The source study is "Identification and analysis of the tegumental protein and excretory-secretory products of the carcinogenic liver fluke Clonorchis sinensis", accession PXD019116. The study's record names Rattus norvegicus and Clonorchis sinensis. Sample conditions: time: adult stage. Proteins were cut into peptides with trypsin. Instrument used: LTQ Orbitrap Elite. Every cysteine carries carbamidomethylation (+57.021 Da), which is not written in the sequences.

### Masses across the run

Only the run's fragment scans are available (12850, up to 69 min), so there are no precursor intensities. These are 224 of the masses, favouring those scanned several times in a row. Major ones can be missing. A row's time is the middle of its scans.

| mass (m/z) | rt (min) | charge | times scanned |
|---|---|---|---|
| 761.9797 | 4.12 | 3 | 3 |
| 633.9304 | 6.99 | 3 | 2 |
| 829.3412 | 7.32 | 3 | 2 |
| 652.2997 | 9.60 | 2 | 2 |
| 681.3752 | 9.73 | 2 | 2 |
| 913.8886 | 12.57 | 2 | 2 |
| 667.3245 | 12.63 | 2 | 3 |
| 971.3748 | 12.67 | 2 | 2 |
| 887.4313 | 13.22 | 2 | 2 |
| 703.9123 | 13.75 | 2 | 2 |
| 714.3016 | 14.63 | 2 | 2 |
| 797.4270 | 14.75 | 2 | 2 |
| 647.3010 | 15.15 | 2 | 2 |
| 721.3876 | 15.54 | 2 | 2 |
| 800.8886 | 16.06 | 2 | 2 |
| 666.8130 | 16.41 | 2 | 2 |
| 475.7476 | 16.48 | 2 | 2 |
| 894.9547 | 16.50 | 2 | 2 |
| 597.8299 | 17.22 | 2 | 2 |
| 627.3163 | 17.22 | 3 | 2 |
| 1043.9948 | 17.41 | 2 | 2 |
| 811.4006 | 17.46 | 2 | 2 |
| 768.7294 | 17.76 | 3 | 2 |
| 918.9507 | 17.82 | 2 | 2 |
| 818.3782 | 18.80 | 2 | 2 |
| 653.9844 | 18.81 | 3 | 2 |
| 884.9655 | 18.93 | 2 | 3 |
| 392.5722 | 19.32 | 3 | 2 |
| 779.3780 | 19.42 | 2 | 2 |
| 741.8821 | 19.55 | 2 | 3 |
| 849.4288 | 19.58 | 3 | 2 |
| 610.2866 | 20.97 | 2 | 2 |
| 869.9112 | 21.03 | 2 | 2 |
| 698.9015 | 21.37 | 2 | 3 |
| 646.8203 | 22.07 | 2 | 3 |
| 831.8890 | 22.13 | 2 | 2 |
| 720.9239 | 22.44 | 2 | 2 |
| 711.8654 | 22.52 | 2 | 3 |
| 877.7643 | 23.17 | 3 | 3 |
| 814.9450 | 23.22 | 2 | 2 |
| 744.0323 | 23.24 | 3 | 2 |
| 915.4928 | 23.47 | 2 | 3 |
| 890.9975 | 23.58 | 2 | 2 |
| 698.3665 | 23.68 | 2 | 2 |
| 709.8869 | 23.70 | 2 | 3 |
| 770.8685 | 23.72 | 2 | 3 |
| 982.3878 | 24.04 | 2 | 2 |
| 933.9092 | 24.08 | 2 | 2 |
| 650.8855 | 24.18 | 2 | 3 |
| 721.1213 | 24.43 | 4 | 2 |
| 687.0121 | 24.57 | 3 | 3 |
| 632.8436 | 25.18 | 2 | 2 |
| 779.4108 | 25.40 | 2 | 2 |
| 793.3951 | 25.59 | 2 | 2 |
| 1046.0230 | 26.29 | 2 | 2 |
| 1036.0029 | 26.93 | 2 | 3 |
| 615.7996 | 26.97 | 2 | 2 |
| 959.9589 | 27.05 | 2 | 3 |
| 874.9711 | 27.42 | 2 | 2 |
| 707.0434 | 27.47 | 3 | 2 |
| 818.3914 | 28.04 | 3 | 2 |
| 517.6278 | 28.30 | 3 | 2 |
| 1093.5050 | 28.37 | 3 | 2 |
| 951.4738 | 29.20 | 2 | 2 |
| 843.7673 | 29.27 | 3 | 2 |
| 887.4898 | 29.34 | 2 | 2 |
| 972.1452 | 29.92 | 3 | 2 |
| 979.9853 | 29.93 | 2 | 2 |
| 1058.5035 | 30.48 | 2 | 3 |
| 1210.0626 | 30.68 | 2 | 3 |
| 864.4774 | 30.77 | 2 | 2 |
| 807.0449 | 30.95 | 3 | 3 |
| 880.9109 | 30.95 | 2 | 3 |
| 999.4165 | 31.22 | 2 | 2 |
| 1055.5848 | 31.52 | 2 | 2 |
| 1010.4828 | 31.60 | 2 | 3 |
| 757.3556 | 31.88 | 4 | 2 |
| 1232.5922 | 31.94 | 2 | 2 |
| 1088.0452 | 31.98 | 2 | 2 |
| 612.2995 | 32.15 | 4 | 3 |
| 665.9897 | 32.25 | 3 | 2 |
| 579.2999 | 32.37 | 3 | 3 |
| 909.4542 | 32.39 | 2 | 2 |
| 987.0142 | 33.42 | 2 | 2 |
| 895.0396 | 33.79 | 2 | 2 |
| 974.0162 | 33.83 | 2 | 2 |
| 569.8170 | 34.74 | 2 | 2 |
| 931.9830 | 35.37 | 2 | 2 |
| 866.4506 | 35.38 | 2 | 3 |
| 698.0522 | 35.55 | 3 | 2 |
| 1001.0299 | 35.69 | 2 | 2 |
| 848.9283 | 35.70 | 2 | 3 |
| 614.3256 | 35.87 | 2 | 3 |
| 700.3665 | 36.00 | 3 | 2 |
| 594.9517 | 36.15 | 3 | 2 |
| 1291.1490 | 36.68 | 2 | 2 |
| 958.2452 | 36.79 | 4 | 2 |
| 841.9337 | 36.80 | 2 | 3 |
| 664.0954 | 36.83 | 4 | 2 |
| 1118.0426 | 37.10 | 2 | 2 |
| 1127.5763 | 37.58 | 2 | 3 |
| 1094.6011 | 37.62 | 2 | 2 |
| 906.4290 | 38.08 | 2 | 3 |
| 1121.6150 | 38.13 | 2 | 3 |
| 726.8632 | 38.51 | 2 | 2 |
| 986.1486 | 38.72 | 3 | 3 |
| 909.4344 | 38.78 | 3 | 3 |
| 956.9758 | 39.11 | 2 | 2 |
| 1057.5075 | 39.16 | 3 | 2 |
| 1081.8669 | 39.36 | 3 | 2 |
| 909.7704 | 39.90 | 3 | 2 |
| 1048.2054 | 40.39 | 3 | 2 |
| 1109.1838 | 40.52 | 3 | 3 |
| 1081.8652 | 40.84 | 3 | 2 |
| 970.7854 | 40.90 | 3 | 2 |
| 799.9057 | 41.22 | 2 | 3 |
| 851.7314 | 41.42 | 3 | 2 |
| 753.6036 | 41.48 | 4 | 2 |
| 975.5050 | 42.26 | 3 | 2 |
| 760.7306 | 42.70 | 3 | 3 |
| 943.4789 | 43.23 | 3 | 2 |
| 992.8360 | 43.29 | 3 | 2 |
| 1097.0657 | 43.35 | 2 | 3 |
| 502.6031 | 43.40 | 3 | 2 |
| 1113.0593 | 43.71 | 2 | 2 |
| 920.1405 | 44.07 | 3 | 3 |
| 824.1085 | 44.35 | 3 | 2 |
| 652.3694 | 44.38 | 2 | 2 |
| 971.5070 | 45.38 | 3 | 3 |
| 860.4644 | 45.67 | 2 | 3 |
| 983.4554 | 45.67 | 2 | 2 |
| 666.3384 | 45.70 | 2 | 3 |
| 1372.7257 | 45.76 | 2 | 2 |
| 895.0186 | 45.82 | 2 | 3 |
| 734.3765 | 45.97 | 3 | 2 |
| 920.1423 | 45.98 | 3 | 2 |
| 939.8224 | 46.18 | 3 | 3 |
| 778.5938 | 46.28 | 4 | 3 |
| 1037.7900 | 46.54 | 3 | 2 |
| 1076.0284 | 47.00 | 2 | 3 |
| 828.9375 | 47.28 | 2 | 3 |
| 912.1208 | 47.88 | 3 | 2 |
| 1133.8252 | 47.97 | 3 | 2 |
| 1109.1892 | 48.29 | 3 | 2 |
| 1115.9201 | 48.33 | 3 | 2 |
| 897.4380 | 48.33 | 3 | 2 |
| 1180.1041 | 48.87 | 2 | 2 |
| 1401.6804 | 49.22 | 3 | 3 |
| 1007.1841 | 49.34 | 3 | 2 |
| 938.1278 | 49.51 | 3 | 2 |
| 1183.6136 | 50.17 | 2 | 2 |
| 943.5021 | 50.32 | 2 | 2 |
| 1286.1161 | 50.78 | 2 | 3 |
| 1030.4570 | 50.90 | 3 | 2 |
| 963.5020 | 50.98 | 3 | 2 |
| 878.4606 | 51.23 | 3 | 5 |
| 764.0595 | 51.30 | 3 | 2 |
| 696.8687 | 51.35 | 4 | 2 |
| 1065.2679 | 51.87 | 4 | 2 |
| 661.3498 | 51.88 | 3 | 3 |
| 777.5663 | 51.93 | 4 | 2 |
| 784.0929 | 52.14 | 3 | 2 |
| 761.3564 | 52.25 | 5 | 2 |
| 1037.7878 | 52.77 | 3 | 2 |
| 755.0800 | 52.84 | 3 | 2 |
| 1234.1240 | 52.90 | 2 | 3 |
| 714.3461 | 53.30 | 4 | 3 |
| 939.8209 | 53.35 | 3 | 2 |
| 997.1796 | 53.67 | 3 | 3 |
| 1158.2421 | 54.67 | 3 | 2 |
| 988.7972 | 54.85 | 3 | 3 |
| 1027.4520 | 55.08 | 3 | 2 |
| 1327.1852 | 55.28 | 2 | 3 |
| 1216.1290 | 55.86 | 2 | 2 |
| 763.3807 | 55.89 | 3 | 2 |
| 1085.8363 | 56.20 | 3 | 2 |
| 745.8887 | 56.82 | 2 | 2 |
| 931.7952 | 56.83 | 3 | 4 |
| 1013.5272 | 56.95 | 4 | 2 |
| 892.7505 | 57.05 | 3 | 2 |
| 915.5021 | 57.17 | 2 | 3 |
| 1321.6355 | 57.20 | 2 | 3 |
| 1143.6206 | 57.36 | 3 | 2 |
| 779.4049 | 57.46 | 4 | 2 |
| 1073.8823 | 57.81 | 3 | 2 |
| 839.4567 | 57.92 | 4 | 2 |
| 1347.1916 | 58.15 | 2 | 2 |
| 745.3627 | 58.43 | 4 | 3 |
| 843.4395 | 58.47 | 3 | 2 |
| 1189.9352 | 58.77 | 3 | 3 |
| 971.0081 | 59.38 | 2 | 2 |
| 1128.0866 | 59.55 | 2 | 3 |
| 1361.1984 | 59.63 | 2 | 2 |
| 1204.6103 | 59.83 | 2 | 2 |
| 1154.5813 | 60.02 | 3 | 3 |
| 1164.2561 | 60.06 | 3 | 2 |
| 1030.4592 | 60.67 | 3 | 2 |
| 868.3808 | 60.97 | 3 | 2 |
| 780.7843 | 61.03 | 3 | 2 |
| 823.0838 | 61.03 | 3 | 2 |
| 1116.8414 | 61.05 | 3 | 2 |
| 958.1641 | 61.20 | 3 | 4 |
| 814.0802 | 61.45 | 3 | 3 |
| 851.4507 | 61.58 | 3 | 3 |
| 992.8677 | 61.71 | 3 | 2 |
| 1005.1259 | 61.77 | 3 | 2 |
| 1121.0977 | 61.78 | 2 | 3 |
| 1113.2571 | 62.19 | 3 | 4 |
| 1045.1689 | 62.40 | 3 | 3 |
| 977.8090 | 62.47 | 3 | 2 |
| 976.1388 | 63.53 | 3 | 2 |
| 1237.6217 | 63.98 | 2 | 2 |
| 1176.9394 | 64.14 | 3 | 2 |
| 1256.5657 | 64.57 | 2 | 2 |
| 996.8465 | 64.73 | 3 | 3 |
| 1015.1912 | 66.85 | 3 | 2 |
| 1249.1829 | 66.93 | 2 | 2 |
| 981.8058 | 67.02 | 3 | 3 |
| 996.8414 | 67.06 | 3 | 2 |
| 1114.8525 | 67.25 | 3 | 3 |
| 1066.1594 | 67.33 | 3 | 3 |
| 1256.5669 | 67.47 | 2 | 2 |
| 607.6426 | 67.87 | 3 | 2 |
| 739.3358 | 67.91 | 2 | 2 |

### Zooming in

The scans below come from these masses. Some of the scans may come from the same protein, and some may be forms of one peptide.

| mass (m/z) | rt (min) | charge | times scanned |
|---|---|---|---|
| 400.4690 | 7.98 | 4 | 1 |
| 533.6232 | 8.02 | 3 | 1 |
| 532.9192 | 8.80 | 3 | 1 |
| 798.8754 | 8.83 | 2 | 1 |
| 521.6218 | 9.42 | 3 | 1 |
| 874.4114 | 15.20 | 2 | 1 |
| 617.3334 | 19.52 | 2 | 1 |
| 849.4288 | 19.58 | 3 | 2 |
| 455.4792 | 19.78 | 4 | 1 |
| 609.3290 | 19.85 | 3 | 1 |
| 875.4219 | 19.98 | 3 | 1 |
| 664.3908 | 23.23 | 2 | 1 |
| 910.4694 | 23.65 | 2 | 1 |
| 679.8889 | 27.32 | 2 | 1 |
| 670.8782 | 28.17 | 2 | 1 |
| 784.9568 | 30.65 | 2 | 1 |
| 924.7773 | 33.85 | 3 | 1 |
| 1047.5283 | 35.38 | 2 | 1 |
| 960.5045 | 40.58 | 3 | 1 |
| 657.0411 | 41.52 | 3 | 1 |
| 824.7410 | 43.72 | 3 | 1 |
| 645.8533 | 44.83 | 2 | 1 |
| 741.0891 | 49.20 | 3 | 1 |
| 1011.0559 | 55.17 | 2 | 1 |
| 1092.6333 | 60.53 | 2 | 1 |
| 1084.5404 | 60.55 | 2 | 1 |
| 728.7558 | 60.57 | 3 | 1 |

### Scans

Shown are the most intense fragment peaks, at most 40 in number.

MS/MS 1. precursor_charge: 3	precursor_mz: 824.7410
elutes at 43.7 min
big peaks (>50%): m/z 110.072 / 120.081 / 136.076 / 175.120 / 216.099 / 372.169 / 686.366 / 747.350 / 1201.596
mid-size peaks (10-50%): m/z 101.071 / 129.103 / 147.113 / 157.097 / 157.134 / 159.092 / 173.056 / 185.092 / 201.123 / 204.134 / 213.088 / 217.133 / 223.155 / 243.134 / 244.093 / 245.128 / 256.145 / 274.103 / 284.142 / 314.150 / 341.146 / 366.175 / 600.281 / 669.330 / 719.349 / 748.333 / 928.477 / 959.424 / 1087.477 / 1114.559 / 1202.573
Assignment: YAHIDFPDQAISGELEPWIDR
Match probability: 0.99
Source protein: Corrinoid adenosyltransferase MMAB (CLF_105202, G7YD69)
Ions assigned: y1 = 175.120; y5 = 686.366; y9 = 1114.559; y10 = 1201.596; b3 = 372.169; b5 = 600.281; b6 = 747.350; b8 = 959.424; int. PD-CO = 185.092; int. IS = 201.123; int. PD = 213.088; int. DQ-CO = 216.099; int. FP-CO = 217.133; int. EL = 243.134; int. DQ = 244.093; int. FP = 245.128; int. PW-CO = 256.145; int. SGE = 274.103; int. PW = 284.142; int. PDQ = 341.146; immonium Q = 101.071; immonium H = 110.072; immonium F = 120.081; immonium Y = 136.076; immonium W = 159.092

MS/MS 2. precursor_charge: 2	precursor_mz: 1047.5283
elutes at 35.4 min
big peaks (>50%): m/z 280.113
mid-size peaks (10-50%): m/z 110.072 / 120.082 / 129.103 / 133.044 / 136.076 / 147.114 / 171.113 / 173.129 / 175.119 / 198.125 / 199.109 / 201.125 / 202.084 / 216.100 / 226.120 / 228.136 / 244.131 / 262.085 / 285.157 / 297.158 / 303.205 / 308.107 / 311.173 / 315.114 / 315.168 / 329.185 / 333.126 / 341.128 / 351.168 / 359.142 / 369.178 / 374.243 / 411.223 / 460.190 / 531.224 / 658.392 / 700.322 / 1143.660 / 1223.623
Assignment: CFPTCTAISGVELGNIAGVK
Match probability: 0.90
Source protein: Uncharacterized protein (CSKR_103164, A0A8T1LYK1)
Ions assigned: y1 = 147.114; y3 = 303.205; y4 = 374.243; y7 = 658.392; b2 = 308.107; y1-H2O = 129.103; a1 = 133.044; a2 = 280.113; int. SGV-H2O = 226.120; int. AGV = 228.136; int. SGV = 244.131; int. LGN = 285.157; int. CTA-H2O = 315.114; int. AISG = 329.185; int. CTA = 333.126; int. PTC-H2O = 341.128; int. PTC = 359.142; int. PTCT = 460.190; int. PTCTA = 531.224; immonium F = 120.082

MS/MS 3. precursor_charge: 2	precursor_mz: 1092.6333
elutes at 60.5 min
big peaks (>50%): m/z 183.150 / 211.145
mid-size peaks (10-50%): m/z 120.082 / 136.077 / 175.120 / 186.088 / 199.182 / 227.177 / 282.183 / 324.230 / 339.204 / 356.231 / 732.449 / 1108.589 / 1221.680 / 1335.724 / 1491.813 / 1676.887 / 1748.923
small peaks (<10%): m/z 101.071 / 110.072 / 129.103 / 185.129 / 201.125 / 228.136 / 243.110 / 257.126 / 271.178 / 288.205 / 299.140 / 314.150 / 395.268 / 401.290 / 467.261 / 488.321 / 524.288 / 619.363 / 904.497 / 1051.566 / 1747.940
Assignment: ILPLAGQGVNLGFGDLMSLIR
Match probability: 0.99
Source protein: Ubiquinone biosynthesis monooxygenase Coq6 (CLF_105343, G7YDF5)
Ions assigned: y1 = 175.120; y2 = 288.205; y3 = 401.290; y4 = 488.321; y5 = 619.363; y6 = 732.449; y8 = 904.497; y9 = 1051.566; y10 = 1108.589; y11 = 1221.680; y12 = 1335.724; y14 = 1491.813; y16 = 1676.887; y17 = 1747.940; b2 = 227.177; b3 = 324.230; y2-NH3 = 271.178; a2 = 199.182; int. LP-CO = 183.150; int. LA = 185.129; int. GQ = 186.088; int. SL = 201.125; int. LP = 211.145; int. NL = 228.136; int. GQG = 243.110; int. AGQ = 257.126; int. PLA = 282.183; int. AGQG = 314.150; int. PLAG = 339.204; int. LPLA = 395.268; int. PLAGQ = 467.261; int. PLAGQG = 524.288; immonium Q = 101.071; immonium F = 120.082

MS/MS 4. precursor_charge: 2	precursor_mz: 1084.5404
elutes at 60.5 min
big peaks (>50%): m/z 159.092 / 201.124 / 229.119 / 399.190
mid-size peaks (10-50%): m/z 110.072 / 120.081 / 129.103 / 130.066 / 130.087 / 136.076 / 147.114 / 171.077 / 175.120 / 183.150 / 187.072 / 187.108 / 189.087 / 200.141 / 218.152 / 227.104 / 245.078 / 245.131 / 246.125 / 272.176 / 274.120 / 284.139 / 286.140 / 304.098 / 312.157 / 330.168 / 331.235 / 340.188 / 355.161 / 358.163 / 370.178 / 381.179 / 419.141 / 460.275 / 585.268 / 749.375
Assignment: DLTSWISTMDGLVSSDELAK
Match probability: 0.90
Source protein: Spectrin alpha chain (CSKR_109963, A0A419PZF6)
Ions assigned: y1 = 147.114; y2 = 218.152; y3 = 331.235; y4 = 460.275; y7 = 749.375; b2 = 229.119; b3 = 330.168; y1-H2O = 129.103; y1-NH3 = 130.087; y2-H2O = 200.141; b3-H2O = 312.157; b4-H2O = 399.190; b5-H2O = 585.268; a2 = 201.124; int. TS-H2O = 171.077; int. VS = 187.108; int. TS = 189.087; int. DE = 245.078; int. SW-CO = 246.125; int. SW = 274.120; int. DGL = 286.140; int. MDG = 304.098; int. DEL = 358.163; int. SSDE = 419.141; immonium W = 159.092

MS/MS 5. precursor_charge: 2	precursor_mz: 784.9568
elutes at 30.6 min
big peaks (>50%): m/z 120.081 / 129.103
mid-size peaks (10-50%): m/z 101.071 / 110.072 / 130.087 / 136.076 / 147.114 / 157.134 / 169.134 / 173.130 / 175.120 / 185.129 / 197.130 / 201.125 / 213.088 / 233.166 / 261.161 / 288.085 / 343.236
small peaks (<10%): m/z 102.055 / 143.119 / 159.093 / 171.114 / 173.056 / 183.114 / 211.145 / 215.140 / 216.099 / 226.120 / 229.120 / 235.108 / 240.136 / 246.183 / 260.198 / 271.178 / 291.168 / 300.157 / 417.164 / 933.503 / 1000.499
Assignment: KAADEGLLSDIIPVK
Match probability: 0.90
Source protein: acetyl-CoA C-acyltransferase (CSKR_106087, A0A3R7GSQ2)
Ions assigned: y1 = 147.114; y2 = 246.183; y3 = 343.236; b3 = 271.178; b10 = 1000.499; y1-H2O = 129.103; y1-NH3 = 130.087; b2-NH3 = 183.114; immonium E = 102.055

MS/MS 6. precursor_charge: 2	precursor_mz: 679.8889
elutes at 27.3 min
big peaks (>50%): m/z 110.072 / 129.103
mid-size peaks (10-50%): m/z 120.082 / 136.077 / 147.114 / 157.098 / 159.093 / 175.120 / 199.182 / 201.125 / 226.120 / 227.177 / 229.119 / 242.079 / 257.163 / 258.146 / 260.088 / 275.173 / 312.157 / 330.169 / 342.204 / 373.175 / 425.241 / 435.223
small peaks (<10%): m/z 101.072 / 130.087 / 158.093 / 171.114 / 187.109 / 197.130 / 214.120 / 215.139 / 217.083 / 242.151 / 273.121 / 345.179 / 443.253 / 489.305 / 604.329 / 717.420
Assignment: GVGSDLILDTIQK
Match probability: 0.50
Runners-up: GVGSDIILDTIQK, probability 0.50
Mass alone cannot separate the I and L versions.
Source protein: Ndufv2NADH dehydrogenase flavoprotein subunit 2 (CSKR_113736, A0A8T1N3S6)
Ions assigned (first sequence): y1 = 147.114; y2 = 275.173; y4 = 489.305; y5 = 604.329; y6 = 717.420; b2 = 157.098; b3 = 214.120; y1-NH3 = 130.087; y2-H2O = 257.163; y2-NH3 = 258.146; a2 = 129.103; int. GSD-H2O = 242.079; int. GSD = 260.088; int. LDT-H2O = 312.157; int. LDT = 330.169; int. DLI = 342.204; int. GSDL = 373.175; int. ILDT = 443.253; immonium Q = 101.072

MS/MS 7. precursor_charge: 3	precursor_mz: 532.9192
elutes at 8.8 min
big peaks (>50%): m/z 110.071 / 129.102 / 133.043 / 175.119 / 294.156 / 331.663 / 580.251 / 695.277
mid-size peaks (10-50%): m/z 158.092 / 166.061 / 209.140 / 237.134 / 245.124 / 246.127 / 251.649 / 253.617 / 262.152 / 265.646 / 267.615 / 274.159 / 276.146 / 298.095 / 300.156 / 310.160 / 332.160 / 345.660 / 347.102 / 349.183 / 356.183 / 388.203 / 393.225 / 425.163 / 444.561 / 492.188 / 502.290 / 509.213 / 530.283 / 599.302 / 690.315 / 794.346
Assignment: GVHVHCIVDACSSR
Match probability: 0.99
Source protein: Isochorismatase domain-containing protein 2, mitochondrial (CSKR_106076, A0A8T1MAZ6)
Ions assigned: y1 = 175.119; y2 = 262.152; y3 = 349.183; y4 = 509.213; y5 = 580.251; y6 = 695.277; y7 = 794.346; b3 = 294.156; b4 = 393.225; b5 = 530.283; b5²⁺ = 265.646; b6 = 690.315; b6²⁺ = 345.660; y1-NH3 = 158.092; y2-NH3 = 245.124; y3-NH3 = 332.160; y4-NH3 = 492.188; b3-H2O = 276.146; a2 = 129.102; a5 = 502.290; int. VH-CO = 209.140; int. VH = 237.134; int. HC = 298.095; int. DAC = 347.102; immonium H = 110.071; immonium C(cam) = 133.043

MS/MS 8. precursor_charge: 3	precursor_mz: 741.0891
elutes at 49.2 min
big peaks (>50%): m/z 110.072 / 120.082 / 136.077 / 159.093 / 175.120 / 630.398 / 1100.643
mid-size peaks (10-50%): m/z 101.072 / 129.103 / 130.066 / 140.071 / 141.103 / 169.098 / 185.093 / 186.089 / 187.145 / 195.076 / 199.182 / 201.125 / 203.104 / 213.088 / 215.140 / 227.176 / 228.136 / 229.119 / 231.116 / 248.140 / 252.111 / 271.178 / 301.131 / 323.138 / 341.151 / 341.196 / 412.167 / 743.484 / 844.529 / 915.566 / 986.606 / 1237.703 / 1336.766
Assignment: ETQWNLLVHNAATIGSVVLR
Match probability: 0.90
Source protein: Lipoprotein spr (CSKR_105537, A0A8T1MCC5)
Ions assigned: y1 = 175.120; y6 = 630.398; y7 = 743.484; y8 = 844.529; y9 = 915.566; y10 = 986.606; y11 = 1100.643; y12 = 1237.703; y13 = 1336.766; y2-NH3 = 271.178; b2-H2O = 213.088; b3-H2O = 341.151; a2 = 203.104; int. NA = 186.089; int. TI-CO = 187.145; int. LL-CO = 199.182; int. TI = 215.140; int. LL = 227.176; int. NL = 228.136; int. HN = 252.111; int. WN = 301.131; immonium Q = 101.072; immonium H = 110.072; immonium W = 159.093

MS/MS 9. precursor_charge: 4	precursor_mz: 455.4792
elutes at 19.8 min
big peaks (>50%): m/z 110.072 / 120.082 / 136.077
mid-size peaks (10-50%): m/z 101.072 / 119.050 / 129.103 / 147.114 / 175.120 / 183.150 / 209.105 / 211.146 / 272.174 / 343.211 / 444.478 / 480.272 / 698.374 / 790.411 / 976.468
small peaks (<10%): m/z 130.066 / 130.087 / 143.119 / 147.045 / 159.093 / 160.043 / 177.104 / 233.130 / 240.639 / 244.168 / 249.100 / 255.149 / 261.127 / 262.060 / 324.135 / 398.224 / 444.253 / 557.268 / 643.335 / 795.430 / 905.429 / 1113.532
Assignment: YPLGFQHADFYHAPR
Match probability: 0.99
Source protein: Ubiquinone biosynthesis monooxygenase Coq6 (CLF_105343, G7YDF5)
Ions assigned: y1 = 175.120; y2 = 272.174; y3 = 343.211; y4 = 480.272; y4²⁺ = 240.639; y5 = 643.335; y6 = 790.411; y7 = 905.429; y8 = 976.468; y9 = 1113.532; y9²⁺ = 557.268; b2 = 261.127; y2-NH3 = 255.149; a2 = 233.130; int. PL-CO = 183.150; int. HA = 209.105; int. PL = 211.146; int. HAD = 324.135; immonium Q = 101.072; immonium H = 110.072; immonium F = 120.082; immonium Y = 136.077

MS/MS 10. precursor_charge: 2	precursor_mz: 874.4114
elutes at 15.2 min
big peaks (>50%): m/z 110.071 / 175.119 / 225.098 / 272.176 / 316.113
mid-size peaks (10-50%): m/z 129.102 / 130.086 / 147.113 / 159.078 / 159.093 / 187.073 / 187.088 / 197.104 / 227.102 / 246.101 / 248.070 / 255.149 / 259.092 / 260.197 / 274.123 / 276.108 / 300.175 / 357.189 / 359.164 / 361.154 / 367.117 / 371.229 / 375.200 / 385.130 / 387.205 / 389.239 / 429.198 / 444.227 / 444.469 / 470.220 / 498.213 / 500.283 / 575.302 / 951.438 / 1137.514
Assignment: HSCLIWSTTSAEAER
Match probability: 0.99
Source protein: Ubiquinone biosynthesis monooxygenase Coq6 (CLF_105343, G7YDF5)
Ions assigned: y1 = 175.119; y3 = 375.200; y9 = 951.438; y10 = 1137.514; b2 = 225.098; b3 = 385.130; b4 = 498.213; y3-H2O = 357.189; b3-H2O = 367.117; a2 = 197.104; a4 = 470.220; int. SCL = 361.154; int. CLI = 387.205; int. LIWS = 500.283; immonium H = 110.071; immonium W = 159.093

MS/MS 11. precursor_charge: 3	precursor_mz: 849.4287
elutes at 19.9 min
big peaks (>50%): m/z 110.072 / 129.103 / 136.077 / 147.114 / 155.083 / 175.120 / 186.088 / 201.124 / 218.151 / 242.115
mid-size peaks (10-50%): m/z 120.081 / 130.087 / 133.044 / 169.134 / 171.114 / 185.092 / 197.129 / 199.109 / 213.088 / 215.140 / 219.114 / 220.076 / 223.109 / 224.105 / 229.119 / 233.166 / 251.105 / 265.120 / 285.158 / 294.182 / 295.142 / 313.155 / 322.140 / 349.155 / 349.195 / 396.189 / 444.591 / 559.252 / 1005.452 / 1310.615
Assignment: VPGSATYIEQDNGIRPSTPDVMAK
Match probability: 0.60
Source protein: acetyl-CoA C-acyltransferase (CSKR_106087, A0A3R7GSQ2), if the peptide is right
Ions assigned: y1 = 147.114; y2 = 218.151; y3 = 349.195; b2 = 197.129; y1-H2O = 129.103; y1-NH3 = 130.087; y2-NH3 = 201.124; a2 = 169.134; int. PGS-H2O = 224.105; int. PGS = 242.115; int. NGI = 285.158; immonium Y = 136.077

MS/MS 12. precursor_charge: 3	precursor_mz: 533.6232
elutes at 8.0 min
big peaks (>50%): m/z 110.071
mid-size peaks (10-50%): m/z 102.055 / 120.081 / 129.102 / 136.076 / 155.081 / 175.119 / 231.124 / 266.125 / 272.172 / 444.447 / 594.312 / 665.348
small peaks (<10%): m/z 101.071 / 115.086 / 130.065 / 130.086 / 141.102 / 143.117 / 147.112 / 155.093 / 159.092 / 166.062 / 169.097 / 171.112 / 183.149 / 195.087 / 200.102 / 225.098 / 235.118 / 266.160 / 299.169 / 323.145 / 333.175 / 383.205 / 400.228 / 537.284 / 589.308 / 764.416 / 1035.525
Assignment: KHQAVAAEVAGHQPR
Match probability: 0.99
Source protein: Spectrin alpha chain (CSKR_109963, A0A419PZF6)
Ions assigned: y1 = 175.119; y2 = 272.172; y3 = 400.228; y4 = 537.284; y5 = 594.312; y6 = 665.348; y6²⁺ = 333.175; y7 = 764.416; y10 = 1035.525; b2 = 266.160; y3-NH3 = 383.205; int. AV-CO = 143.117; int. AV = 171.112; int. GH = 195.087; int. QA = 200.102; int. HQ = 266.125; int. QAV = 299.169; int. GHQ = 323.145; immonium Q = 101.071; immonium E = 102.055; immonium H = 110.071

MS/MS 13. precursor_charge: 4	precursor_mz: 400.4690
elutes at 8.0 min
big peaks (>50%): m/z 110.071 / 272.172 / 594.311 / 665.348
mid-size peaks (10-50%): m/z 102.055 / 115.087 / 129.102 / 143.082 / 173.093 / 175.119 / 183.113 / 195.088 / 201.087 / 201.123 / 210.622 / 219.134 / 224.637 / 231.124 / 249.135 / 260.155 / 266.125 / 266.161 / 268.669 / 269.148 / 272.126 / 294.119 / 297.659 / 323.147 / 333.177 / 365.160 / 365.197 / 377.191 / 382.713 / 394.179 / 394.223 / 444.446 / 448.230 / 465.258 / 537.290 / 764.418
The same neutral mass as scan 12, in a different charge state and at about the same time. Recurring here: that scan's b2, y1, y2, y4, y5, y6, y6²⁺ and y7.
Assignment: KHQAVAAEVAGHQPR
Match probability: 0.99
Source protein: Spectrin alpha chain (CSKR_109963, A0A419PZF6)
Ions assigned: y1 = 175.119; y2 = 272.172; y4 = 537.290; y4²⁺ = 269.148; y5 = 594.311; y5²⁺ = 297.659; y6 = 665.348; y6²⁺ = 333.177; y7 = 764.418; y7²⁺ = 382.713; b2 = 266.161; b3 = 394.223; b4 = 465.258; b2-NH3 = 249.135; b3-NH3 = 377.191; b4-NH3 = 448.230; int. AA-CO = 115.087; int. AA = 143.082; int. AE-CO = 173.093; int. GH = 195.088; int. AE = 201.087; int. HQ = 266.125; int. AAE = 272.126; int. GHQ = 323.147; immonium E = 102.055; immonium H = 110.071

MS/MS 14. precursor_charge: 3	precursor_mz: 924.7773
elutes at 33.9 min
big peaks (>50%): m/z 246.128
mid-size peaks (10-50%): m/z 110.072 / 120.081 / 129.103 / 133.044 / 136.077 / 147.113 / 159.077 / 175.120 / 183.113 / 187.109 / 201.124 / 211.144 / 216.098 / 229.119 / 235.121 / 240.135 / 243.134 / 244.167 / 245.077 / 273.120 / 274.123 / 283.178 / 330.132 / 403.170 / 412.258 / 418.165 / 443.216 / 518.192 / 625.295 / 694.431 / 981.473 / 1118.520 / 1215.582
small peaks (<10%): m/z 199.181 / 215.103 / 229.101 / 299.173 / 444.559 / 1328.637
Assignment: CLEDAVSQGADIANLPHLQDYTADR
Match probability: 0.90
Source protein: Ubiquinone biosynthesis monooxygenase Coq6 (CLF_105343, G7YDF5)
Ions assigned: y1 = 175.120; y5 = 625.295; y8 = 981.473; y9 = 1118.520; y10 = 1215.582; y11 = 1328.637; b2 = 274.123; b3 = 403.170; b4 = 518.192; y2-NH3 = 273.120; a1 = 133.044; a2 = 246.128; int. VS = 187.109; int. DI-CO = 201.124; int. LP = 211.144; int. SQ = 216.098; int. DI = 229.119; int. PH = 235.121; int. LE = 243.134; int. ED = 245.077; int. IAN = 299.173; int. IANL = 412.258; immonium H = 110.072; immonium Y = 136.077

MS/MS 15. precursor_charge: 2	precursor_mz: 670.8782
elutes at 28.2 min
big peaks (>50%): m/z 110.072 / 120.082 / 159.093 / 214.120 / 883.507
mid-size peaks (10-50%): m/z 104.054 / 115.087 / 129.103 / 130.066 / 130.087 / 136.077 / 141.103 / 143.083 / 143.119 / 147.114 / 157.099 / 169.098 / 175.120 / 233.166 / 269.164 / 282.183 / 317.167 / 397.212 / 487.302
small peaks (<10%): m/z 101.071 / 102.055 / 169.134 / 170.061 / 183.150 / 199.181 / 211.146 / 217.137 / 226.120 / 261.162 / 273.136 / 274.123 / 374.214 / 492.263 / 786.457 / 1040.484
Assignment: AAAMIPALDLAQR
Match probability: 0.99
Source protein: Ndufv2NADH dehydrogenase flavoprotein subunit 2 (CSKR_113736, A0A8T1N3S6)
Ions assigned: y1 = 175.120; y3 = 374.214; y4 = 487.302; y7 = 786.457; y8 = 883.507; b2 = 143.083; b3 = 214.120; a2 = 115.087; int. AAM = 274.123; int. IPA = 282.183; int. PALD = 397.212; immonium Q = 101.071; immonium M = 104.054

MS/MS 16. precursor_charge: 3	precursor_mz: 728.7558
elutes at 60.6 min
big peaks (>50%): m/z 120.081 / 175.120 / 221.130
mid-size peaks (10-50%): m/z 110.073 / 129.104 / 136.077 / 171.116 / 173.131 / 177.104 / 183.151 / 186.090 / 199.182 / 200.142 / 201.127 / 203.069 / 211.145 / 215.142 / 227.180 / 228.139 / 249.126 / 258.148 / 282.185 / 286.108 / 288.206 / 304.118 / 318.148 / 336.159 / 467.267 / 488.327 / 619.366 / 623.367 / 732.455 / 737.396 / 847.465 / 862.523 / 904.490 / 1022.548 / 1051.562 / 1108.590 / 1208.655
The same neutral mass as scan 3, in a different charge state and at about the same time. Recurring here: that scan's y1, y2, y4, y5, y6, y8, y9 and y10.
Assignment: ILPLAGQGVNLGFGDLMSLIR
Match probability: 0.99
Source protein: Ubiquinone biosynthesis monooxygenase Coq6 (CLF_105343, G7YDF5)
Ions assigned: y1 = 175.120; y2 = 288.206; y4 = 488.327; y5 = 619.366; y6 = 732.455; y7 = 847.465; y8 = 904.490; y9 = 1051.562; y10 = 1108.590; b2 = 227.180; y14-H2O²⁺ = 737.396; a2 = 199.182; int. LG = 171.116; int. SL-CO = 173.131; int. LP-CO = 183.151; int. GQ = 186.090; int. NL-CO = 200.142; int. SL = 201.127; int. LP = 211.145; int. NL = 228.139; int. PLA = 282.185; int. PLAGQ = 467.267; immonium F = 120.081

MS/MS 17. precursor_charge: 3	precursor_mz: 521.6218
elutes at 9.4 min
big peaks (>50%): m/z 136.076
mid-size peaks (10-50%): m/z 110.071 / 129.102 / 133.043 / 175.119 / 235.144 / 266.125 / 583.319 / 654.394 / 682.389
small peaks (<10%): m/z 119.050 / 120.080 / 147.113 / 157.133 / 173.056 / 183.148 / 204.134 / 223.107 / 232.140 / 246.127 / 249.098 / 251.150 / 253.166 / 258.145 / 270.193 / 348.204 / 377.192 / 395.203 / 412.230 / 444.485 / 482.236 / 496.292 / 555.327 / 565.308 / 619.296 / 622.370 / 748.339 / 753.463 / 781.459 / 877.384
Assignment: LRPESVVCPIHQK
Match probability: 0.99
Source protein: Lipoprotein spr (CSKR_105537, A0A8T1MCC5)
Ions assigned: y1 = 147.113; y3 = 412.230; y5 = 622.370; b2 = 270.193; b4 = 496.292; b5 = 583.319; b6 = 682.389; b7 = 781.459; y1-H2O = 129.102; y2-NH3 = 258.145; y3-NH3 = 395.203; b2-NH3 = 253.166; b3-H2O²⁺ = 175.119; b5-H2O = 565.308; a5 = 555.327; a6 = 654.394; a7 = 753.463; int. PIH = 348.204; immonium H = 110.071; immonium C(cam) = 133.043

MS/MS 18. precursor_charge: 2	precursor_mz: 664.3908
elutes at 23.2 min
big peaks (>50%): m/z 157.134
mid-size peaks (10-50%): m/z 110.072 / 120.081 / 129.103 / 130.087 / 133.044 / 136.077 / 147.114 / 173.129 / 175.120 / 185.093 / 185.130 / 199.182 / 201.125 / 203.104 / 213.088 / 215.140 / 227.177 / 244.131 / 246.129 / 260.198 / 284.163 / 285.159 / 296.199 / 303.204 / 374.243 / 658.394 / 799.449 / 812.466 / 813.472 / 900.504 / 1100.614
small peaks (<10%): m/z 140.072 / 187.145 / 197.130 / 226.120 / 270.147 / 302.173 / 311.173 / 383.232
Compared with scan 2, the neutral mass is about 766.27 Da lighter. Recurring here: scan 2's y1, y3, y4 and y7.
Assignment: AISGVELGNIAGVK
Match probability: 0.90
Source protein: Uncharacterized protein (CSKR_103164, A0A8T1LYK1)
Ions assigned: y1 = 147.114; y3 = 303.204; y4 = 374.243; y7 = 658.394; b2 = 185.130; y1-H2O = 129.103; y1-NH3 = 130.087; b4-H2O = 311.173; a2 = 157.134; int. SGV-H2O = 226.120; int. SGV = 244.131; int. LGN = 285.159

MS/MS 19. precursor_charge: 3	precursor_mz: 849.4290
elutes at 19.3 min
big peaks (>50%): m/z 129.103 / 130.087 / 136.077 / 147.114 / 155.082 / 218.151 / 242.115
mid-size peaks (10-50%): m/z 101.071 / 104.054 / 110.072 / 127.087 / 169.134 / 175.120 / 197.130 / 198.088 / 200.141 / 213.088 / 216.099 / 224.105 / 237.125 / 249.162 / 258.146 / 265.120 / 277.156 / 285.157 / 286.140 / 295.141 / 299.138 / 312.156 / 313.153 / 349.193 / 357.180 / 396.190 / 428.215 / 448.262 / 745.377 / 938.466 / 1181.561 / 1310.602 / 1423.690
Assignment: VPGSATYIEQDNGIRPSTPDVMAK
Match probability: 0.60
Source protein: acetyl-CoA C-acyltransferase (CSKR_106087, A0A3R7GSQ2), if the peptide is right
Ions assigned: y1 = 147.114; y2 = 218.151; y3 = 349.193; y4 = 448.262; b2 = 197.130; y1-H2O = 129.103; y1-NH3 = 130.087; y2-H2O = 200.141; a2 = 169.134; int. GSA-H2O = 198.088; int. GSA = 216.099; int. PGS-H2O = 224.105; int. PGS = 242.115; int. NGI = 285.157; int. PST = 286.140; int. PDV = 312.156; int. PGSA = 313.153; immonium Q = 101.071; immonium M = 104.054; immonium Y = 136.077

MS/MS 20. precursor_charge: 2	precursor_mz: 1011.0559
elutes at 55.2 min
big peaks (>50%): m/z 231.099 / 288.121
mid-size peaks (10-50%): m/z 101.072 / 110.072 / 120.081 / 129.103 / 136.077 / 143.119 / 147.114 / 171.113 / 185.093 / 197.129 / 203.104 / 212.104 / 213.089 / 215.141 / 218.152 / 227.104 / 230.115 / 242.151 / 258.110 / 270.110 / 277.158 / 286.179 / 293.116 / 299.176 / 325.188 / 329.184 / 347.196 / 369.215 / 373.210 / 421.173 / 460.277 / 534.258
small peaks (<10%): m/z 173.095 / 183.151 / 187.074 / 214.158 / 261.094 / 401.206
Assignment: TEGIQTITALYEQLIEAK
Match probability: 0.90
Source protein: Spectrin alpha chain (CSKR_109963, A0A419PZF6)
Ions assigned: y1 = 147.114; y2 = 218.152; y3 = 347.196; y4 = 460.277; b2 = 231.099; b3 = 288.121; b4 = 401.206; y1-H2O = 129.103; y3-H2O = 329.184; b2-H2O = 213.089; b3-H2O = 270.110; a2 = 203.104; a4 = 373.210; int. GI-CO = 143.119; int. GI = 171.113; int. TA = 173.095; int. EG = 187.074; int. TI-H2O = 197.129; int. QT-H2O = 212.104; int. IQ-CO = 214.158; int. TI = 215.141; int. QT = 230.115; int. IQ = 242.151; int. EQ = 258.110; int. LY = 277.158; int. ITA = 286.179; int. YE = 293.116; int. GIQ = 299.176; int. YEQ = 421.173; int. LYEQ = 534.258; immonium Q = 101.072; immonium Y = 136.077

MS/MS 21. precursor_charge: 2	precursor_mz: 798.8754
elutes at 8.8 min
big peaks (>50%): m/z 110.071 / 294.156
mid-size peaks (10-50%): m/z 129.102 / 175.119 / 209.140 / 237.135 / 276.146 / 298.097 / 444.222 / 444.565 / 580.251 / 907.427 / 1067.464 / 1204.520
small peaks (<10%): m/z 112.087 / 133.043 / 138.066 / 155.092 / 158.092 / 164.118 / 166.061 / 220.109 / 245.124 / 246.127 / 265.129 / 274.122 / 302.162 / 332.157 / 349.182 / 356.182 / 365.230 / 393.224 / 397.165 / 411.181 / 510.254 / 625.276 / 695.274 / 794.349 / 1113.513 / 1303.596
The same neutral mass as scan 7, in a different charge state and at about the same time. Recurring here: that scan's b3, b4, y1, y3, y5, y6 and y7.
Assignment: GVHVHCIVDACSSR
Match probability: 0.99
Source protein: Isochorismatase domain-containing protein 2, mitochondrial (CSKR_106076, A0A8T1MAZ6)
Ions assigned: y1 = 175.119; y3 = 349.182; y5 = 580.251; y6 = 695.274; y7 = 794.349; y8 = 907.427; y9 = 1067.464; y10 = 1204.520; y11 = 1303.596; b3 = 294.156; b4 = 393.224; y1-NH3 = 158.092; y2-NH3 = 245.124; y3-NH3 = 332.157; b3-H2O = 276.146; a2 = 129.102; a4 = 365.230; int. VH-CO = 209.140; int. VH = 237.135; int. CI-CO = 246.127; int. CI = 274.122; int. HC = 298.097; int. VHC = 397.165; int. HCI = 411.181; immonium H = 110.071; immonium R-NH3 = 112.087; immonium C(cam) = 133.043

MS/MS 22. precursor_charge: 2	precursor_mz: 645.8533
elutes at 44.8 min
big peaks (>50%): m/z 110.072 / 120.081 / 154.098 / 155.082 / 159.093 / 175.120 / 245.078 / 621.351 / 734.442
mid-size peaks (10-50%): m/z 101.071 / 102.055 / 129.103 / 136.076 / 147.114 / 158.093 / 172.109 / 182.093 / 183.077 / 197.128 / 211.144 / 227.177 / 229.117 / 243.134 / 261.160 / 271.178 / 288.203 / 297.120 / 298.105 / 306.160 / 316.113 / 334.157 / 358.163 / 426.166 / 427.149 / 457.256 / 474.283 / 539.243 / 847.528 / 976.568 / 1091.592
Assignment: QADELLFWIR
Match probability: 0.99
Source protein: Spectrin alpha chain (CSKR_109963, A0A419PZF6)
Ions assigned: y1 = 175.120; y2 = 288.203; y3 = 474.283; y4 = 621.351; y5 = 734.442; y6 = 847.528; y7 = 976.568; y8 = 1091.592; y1-NH3 = 158.093; y2-NH3 = 271.178; y3-NH3 = 457.256; b2-H2O = 182.093; b2-NH3 = 183.077; b3-H2O = 297.120; b3-NH3 = 298.105; b4-H2O = 426.166; b4-NH3 = 427.149; b5-H2O = 539.243; a1 = 101.071; a2 = 172.109; int. LL = 227.177; int. EL = 243.134; int. DE = 245.078; int. LF = 261.160; int. FW-CO = 306.160; int. ADE = 316.113; int. FW = 334.157; int. DEL = 358.163; immonium E = 102.055; immonium F = 120.081; immonium W = 159.093

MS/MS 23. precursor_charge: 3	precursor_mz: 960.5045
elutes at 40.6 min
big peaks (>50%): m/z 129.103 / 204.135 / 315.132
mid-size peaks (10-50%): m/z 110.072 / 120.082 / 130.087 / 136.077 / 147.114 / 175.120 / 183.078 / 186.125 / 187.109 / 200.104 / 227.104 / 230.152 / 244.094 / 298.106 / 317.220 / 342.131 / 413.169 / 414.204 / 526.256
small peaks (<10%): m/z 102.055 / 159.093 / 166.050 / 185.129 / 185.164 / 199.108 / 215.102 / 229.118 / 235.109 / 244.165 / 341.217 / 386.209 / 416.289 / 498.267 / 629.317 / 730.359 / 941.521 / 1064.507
Assignment: AQDVYTKEEELLKEDFPEDALVIGK
Match probability: 0.90
Source protein: Spectrin alpha chain (CSKR_109963, A0A419PZF6)
Ions assigned: y1 = 147.114; y2 = 204.135; y3 = 317.220; y4 = 416.289; b2 = 200.104; b3 = 315.132; b4 = 414.204; y1-H2O = 129.103; y1-NH3 = 130.087; y2-H2O = 186.125; y2-NH3 = 187.109; b2-NH3 = 183.078; b3-NH3 = 298.106; a4 = 386.209; int. AL = 185.129; int. PE-CO = 199.108; int. DV = 215.102; int. PE = 227.104; int. TK = 230.152; int. QD = 244.094; int. PED = 342.131; int. PEDA = 413.169; int. PEDAL = 526.256; immonium E = 102.055; immonium F = 120.082; immonium Y = 136.077

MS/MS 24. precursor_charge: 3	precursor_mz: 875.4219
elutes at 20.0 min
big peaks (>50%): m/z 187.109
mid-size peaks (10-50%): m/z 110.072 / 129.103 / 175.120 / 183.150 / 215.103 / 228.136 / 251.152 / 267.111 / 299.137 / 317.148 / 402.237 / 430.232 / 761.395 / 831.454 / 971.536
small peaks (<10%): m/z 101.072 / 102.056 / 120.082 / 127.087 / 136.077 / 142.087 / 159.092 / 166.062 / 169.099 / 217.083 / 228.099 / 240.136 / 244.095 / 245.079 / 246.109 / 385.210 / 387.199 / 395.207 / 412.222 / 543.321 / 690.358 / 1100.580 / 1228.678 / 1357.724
Assignment: DVEDEQDWIHEKEPIAGSTNVGR
Match probability: 0.90
Source protein: Spectrin alpha chain (CSKR_109963, A0A419PZF6)
Ions assigned: y1 = 175.120; y7 = 690.358; y8 = 761.395; y10 = 971.536; y11 = 1100.580; y12 = 1228.678; y13 = 1357.724; b2 = 215.103; a2 = 187.109; int. ED-CO = 217.083; int. GST-H2O = 228.099; int. QD = 244.095; int. ED = 245.079; int. GST = 246.109; int. IH = 251.152; int. HE = 267.111; int. AGST = 317.148; int. HEK = 395.207; immonium Q = 101.072; immonium E = 102.056; immonium H = 110.072; immonium W = 159.092

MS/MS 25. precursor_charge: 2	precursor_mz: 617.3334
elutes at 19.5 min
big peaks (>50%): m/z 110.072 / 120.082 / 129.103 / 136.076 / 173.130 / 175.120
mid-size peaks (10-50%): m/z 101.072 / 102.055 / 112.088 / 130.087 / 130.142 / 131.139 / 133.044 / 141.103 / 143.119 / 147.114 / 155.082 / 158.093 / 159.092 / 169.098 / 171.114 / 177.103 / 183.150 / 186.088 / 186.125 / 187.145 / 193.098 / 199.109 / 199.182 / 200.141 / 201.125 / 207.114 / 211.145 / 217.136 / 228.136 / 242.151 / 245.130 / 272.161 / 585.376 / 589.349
Assignment: LGAYEDSPLLR
Match probability: 0.90
Source protein: Ubiquinone biosynthesis monooxygenase Coq6 (CLF_105343, G7YDF5)
Ions assigned: y1 = 175.120; y5 = 585.376; b2 = 171.114; b3 = 242.151; y1-NH3 = 158.093; a2 = 143.119; immonium E = 102.055; immonium R-NH3 = 112.088; immonium Y = 136.076

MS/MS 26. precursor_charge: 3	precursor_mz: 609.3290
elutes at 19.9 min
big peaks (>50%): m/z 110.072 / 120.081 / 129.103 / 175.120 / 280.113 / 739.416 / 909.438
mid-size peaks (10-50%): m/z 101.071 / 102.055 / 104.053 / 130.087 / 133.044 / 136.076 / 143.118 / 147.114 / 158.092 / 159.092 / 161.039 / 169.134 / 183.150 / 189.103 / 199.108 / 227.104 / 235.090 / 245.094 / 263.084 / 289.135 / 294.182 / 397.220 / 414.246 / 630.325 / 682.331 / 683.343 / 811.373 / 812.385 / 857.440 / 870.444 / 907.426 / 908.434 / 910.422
Assignment: ISRPGLDMVNISEPAAR
Match probability: 0.90
Source protein: Lipoprotein spr (CSKR_105537, A0A8T1MCC5)
Ions assigned: y1 = 175.120; y4 = 414.246; y6 = 630.325; y8 = 857.440; b7 = 739.416; b8 = 870.444; y1-NH3 = 158.092; y4-NH3 = 397.220; immonium E = 102.055; immonium M = 104.053

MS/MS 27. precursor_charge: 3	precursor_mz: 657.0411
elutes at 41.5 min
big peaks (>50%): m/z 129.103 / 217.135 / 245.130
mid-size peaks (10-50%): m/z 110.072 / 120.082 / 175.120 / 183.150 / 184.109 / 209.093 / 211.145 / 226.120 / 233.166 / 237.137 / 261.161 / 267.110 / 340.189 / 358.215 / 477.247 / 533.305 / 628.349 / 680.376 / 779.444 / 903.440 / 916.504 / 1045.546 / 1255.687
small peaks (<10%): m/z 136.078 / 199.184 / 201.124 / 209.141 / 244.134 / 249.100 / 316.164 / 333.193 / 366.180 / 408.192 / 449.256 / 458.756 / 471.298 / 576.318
Assignment: DKPFLLPIEHVFSITGR
Match probability: 0.98
Source protein: Elongation factor Tu, mitochondrial (CLF_106477, G7YF88)
Ions assigned: y1 = 175.120; y3 = 333.193; y5 = 533.305; y6 = 680.376; y7 = 779.444; y8 = 916.504; y8²⁺ = 458.756; y9 = 1045.546; y11 = 1255.687; y11²⁺ = 628.349; b2 = 244.134; y3-NH3 = 316.164; b2-H2O = 226.120; int. PIE = 340.189; int. PFL = 358.215; int. EHV = 366.180; int. PFLL = 471.298; int. PIEH = 477.247; int. PIEHV = 576.318; immonium H = 110.072; immonium F = 120.082

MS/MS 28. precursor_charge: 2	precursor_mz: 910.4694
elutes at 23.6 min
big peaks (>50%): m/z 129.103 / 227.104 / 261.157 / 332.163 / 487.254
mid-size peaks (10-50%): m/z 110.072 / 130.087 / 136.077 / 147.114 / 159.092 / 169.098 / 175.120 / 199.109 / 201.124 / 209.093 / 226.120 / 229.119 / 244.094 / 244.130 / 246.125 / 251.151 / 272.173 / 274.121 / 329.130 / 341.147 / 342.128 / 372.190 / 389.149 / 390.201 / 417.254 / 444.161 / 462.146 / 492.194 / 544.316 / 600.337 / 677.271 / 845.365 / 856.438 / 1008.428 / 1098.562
Assignment: KSWDCPAYIVLPENK
Match probability: 0.99
Source protein: Elongation factor Tu, mitochondrial (CLF_106477, G7YF88)
Ions assigned: y1 = 147.114; y2 = 261.157; y3 = 390.201; y4 = 487.254; y5 = 600.337; b5 = 677.271; b7 = 845.365; b8 = 1008.428; y1-H2O = 129.103; y1-NH3 = 130.087; y2-NH3 = 244.130; y3-H2O = 372.190; b2-NH3 = 199.109; int. PA = 169.098; int. PE-H2O = 209.093; int. PE = 227.104; int. EN = 244.094; int. SW-CO = 246.125; int. SW = 274.121; int. CPA = 329.130; int. PAY = 332.163; int. PEN = 341.147; int. SWD = 389.149; int. WDC = 462.146; int. CPAY = 492.194; int. PAYIV = 544.316; immonium Y = 136.077; immonium W = 159.092

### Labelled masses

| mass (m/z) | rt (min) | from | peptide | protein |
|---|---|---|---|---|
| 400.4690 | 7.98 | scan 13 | KHQAVAAEVAGHQPR | Spectrin alpha chain (A0A419PZF6) |
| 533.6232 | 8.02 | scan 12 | KHQAVAAEVAGHQPR | Spectrin alpha chain (A0A419PZF6) |
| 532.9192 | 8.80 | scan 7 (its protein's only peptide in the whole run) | GVHVHCIVDACSSR | Isochorismatase domain-containing protein 2, mitochondrial (A0A8T1MAZ6) (rests on one peptide) |
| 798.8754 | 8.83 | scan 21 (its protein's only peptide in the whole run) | GVHVHCIVDACSSR | Isochorismatase domain-containing protein 2, mitochondrial (A0A8T1MAZ6) (rests on one peptide) |
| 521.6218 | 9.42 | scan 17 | LRPESVVCPIHQK | Lipoprotein spr (A0A8T1MCC5) |
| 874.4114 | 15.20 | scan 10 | HSCLIWSTTSAEAER | Ubiquinone biosynthesis monooxygenase Coq6 (G7YDF5) |
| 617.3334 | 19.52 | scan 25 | LGAYEDSPLLR | Ubiquinone biosynthesis monooxygenase Coq6 (G7YDF5) |
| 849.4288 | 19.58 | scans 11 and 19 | VPGSATYIEQDNGIRPSTPDVMAK (uncertain) | acetyl-CoA C-acyltransferase (A0A3R7GSQ2), if the peptide is right |
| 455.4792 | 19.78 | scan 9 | YPLGFQHADFYHAPR | Ubiquinone biosynthesis monooxygenase Coq6 (G7YDF5) |
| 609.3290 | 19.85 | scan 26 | ISRPGLDMVNISEPAAR | Lipoprotein spr (A0A8T1MCC5) |
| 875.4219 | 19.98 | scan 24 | DVEDEQDWIHEKEPIAGSTNVGR | Spectrin alpha chain (A0A419PZF6) |
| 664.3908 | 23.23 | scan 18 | AISGVELGNIAGVK | Uncharacterized protein (A0A8T1LYK1) |
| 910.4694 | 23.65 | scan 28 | KSWDCPAYIVLPENK | Elongation factor Tu, mitochondrial (G7YF88) |
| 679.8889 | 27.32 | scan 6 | GVGSDLILDTIQK (I or L uncertain) | Ndufv2NADH dehydrogenase flavoprotein subunit 2 (A0A8T1N3S6) |
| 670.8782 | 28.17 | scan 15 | AAAMIPALDLAQR | Ndufv2NADH dehydrogenase flavoprotein subunit 2 (A0A8T1N3S6) |
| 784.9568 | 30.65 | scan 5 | KAADEGLLSDIIPVK | acetyl-CoA C-acyltransferase (A0A3R7GSQ2) |
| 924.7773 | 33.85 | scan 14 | CLEDAVSQGADIANLPHLQDYTADR | Ubiquinone biosynthesis monooxygenase Coq6 (G7YDF5) |
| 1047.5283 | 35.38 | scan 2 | CFPTCTAISGVELGNIAGVK | Uncharacterized protein (A0A8T1LYK1) |
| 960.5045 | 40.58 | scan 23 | AQDVYTKEEELLKEDFPEDALVIGK | Spectrin alpha chain (A0A419PZF6) |
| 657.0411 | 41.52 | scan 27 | DKPFLLPIEHVFSITGR | Elongation factor Tu, mitochondrial (G7YF88) |
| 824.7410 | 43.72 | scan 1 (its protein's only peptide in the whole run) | YAHIDFPDQAISGELEPWIDR | Corrinoid adenosyltransferase MMAB (G7YD69) (rests on one peptide) |
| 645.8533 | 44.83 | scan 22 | QADELLFWIR | Spectrin alpha chain (A0A419PZF6) |
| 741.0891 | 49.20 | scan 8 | ETQWNLLVHNAATIGSVVLR | Lipoprotein spr (A0A8T1MCC5) |
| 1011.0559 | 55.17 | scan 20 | TEGIQTITALYEQLIEAK | Spectrin alpha chain (A0A419PZF6) |
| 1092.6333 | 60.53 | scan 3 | ILPLAGQGVNLGFGDLMSLIR | Ubiquinone biosynthesis monooxygenase Coq6 (G7YDF5) |
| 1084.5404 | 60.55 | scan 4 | DLTSWISTMDGLVSSDELAK | Spectrin alpha chain (A0A419PZF6) |
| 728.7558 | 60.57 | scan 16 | ILPLAGQGVNLGFGDLMSLIR | Ubiquinone biosynthesis monooxygenase Coq6 (G7YDF5) |

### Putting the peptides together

- Scans 2 and 18: 2 peptides of Uncharacterized protein (CSKR_103164, A0A8T1LYK1). These scans cover residues 79-98 of its 140 residues.
- Scans 3, 9, 10, 14, 16 and 25: 5 peptides of Ubiquinone biosynthesis monooxygenase Coq6 (CLF_105343, G7YDF5). These scans cover residues 210-224, 298-312, 323-368 and 402-412 of its 699 residues.
- Scans 4, 12, 13, 20, 22, 23 and 24: 6 peptides of Spectrin alpha chain (CSKR_109963, A0A419PZF6). These scans cover residues 159-168, 207-231, 794-816, 827-841, 1298-1317 and 1978-1995 of its 2421 residues.
- Scans 6 and 15: 2 peptides of Ndufv2NADH dehydrogenase flavoprotein subunit 2 (CSKR_113736, A0A8T1N3S6). These scans cover residues 68-80 and 136-148 of its 246 residues.
- Scans 8, 17 and 26: 3 peptides of Lipoprotein spr (CSKR_105537, A0A8T1MCC5). These scans cover residues 89-105, 123-142 and 295-307 of its 335 residues.
- Scans 27 and 28: 2 peptides of Elongation factor Tu, mitochondrial (CLF_106477, G7YF88). These scans cover residues 211-227 and 337-351 of its 828 residues.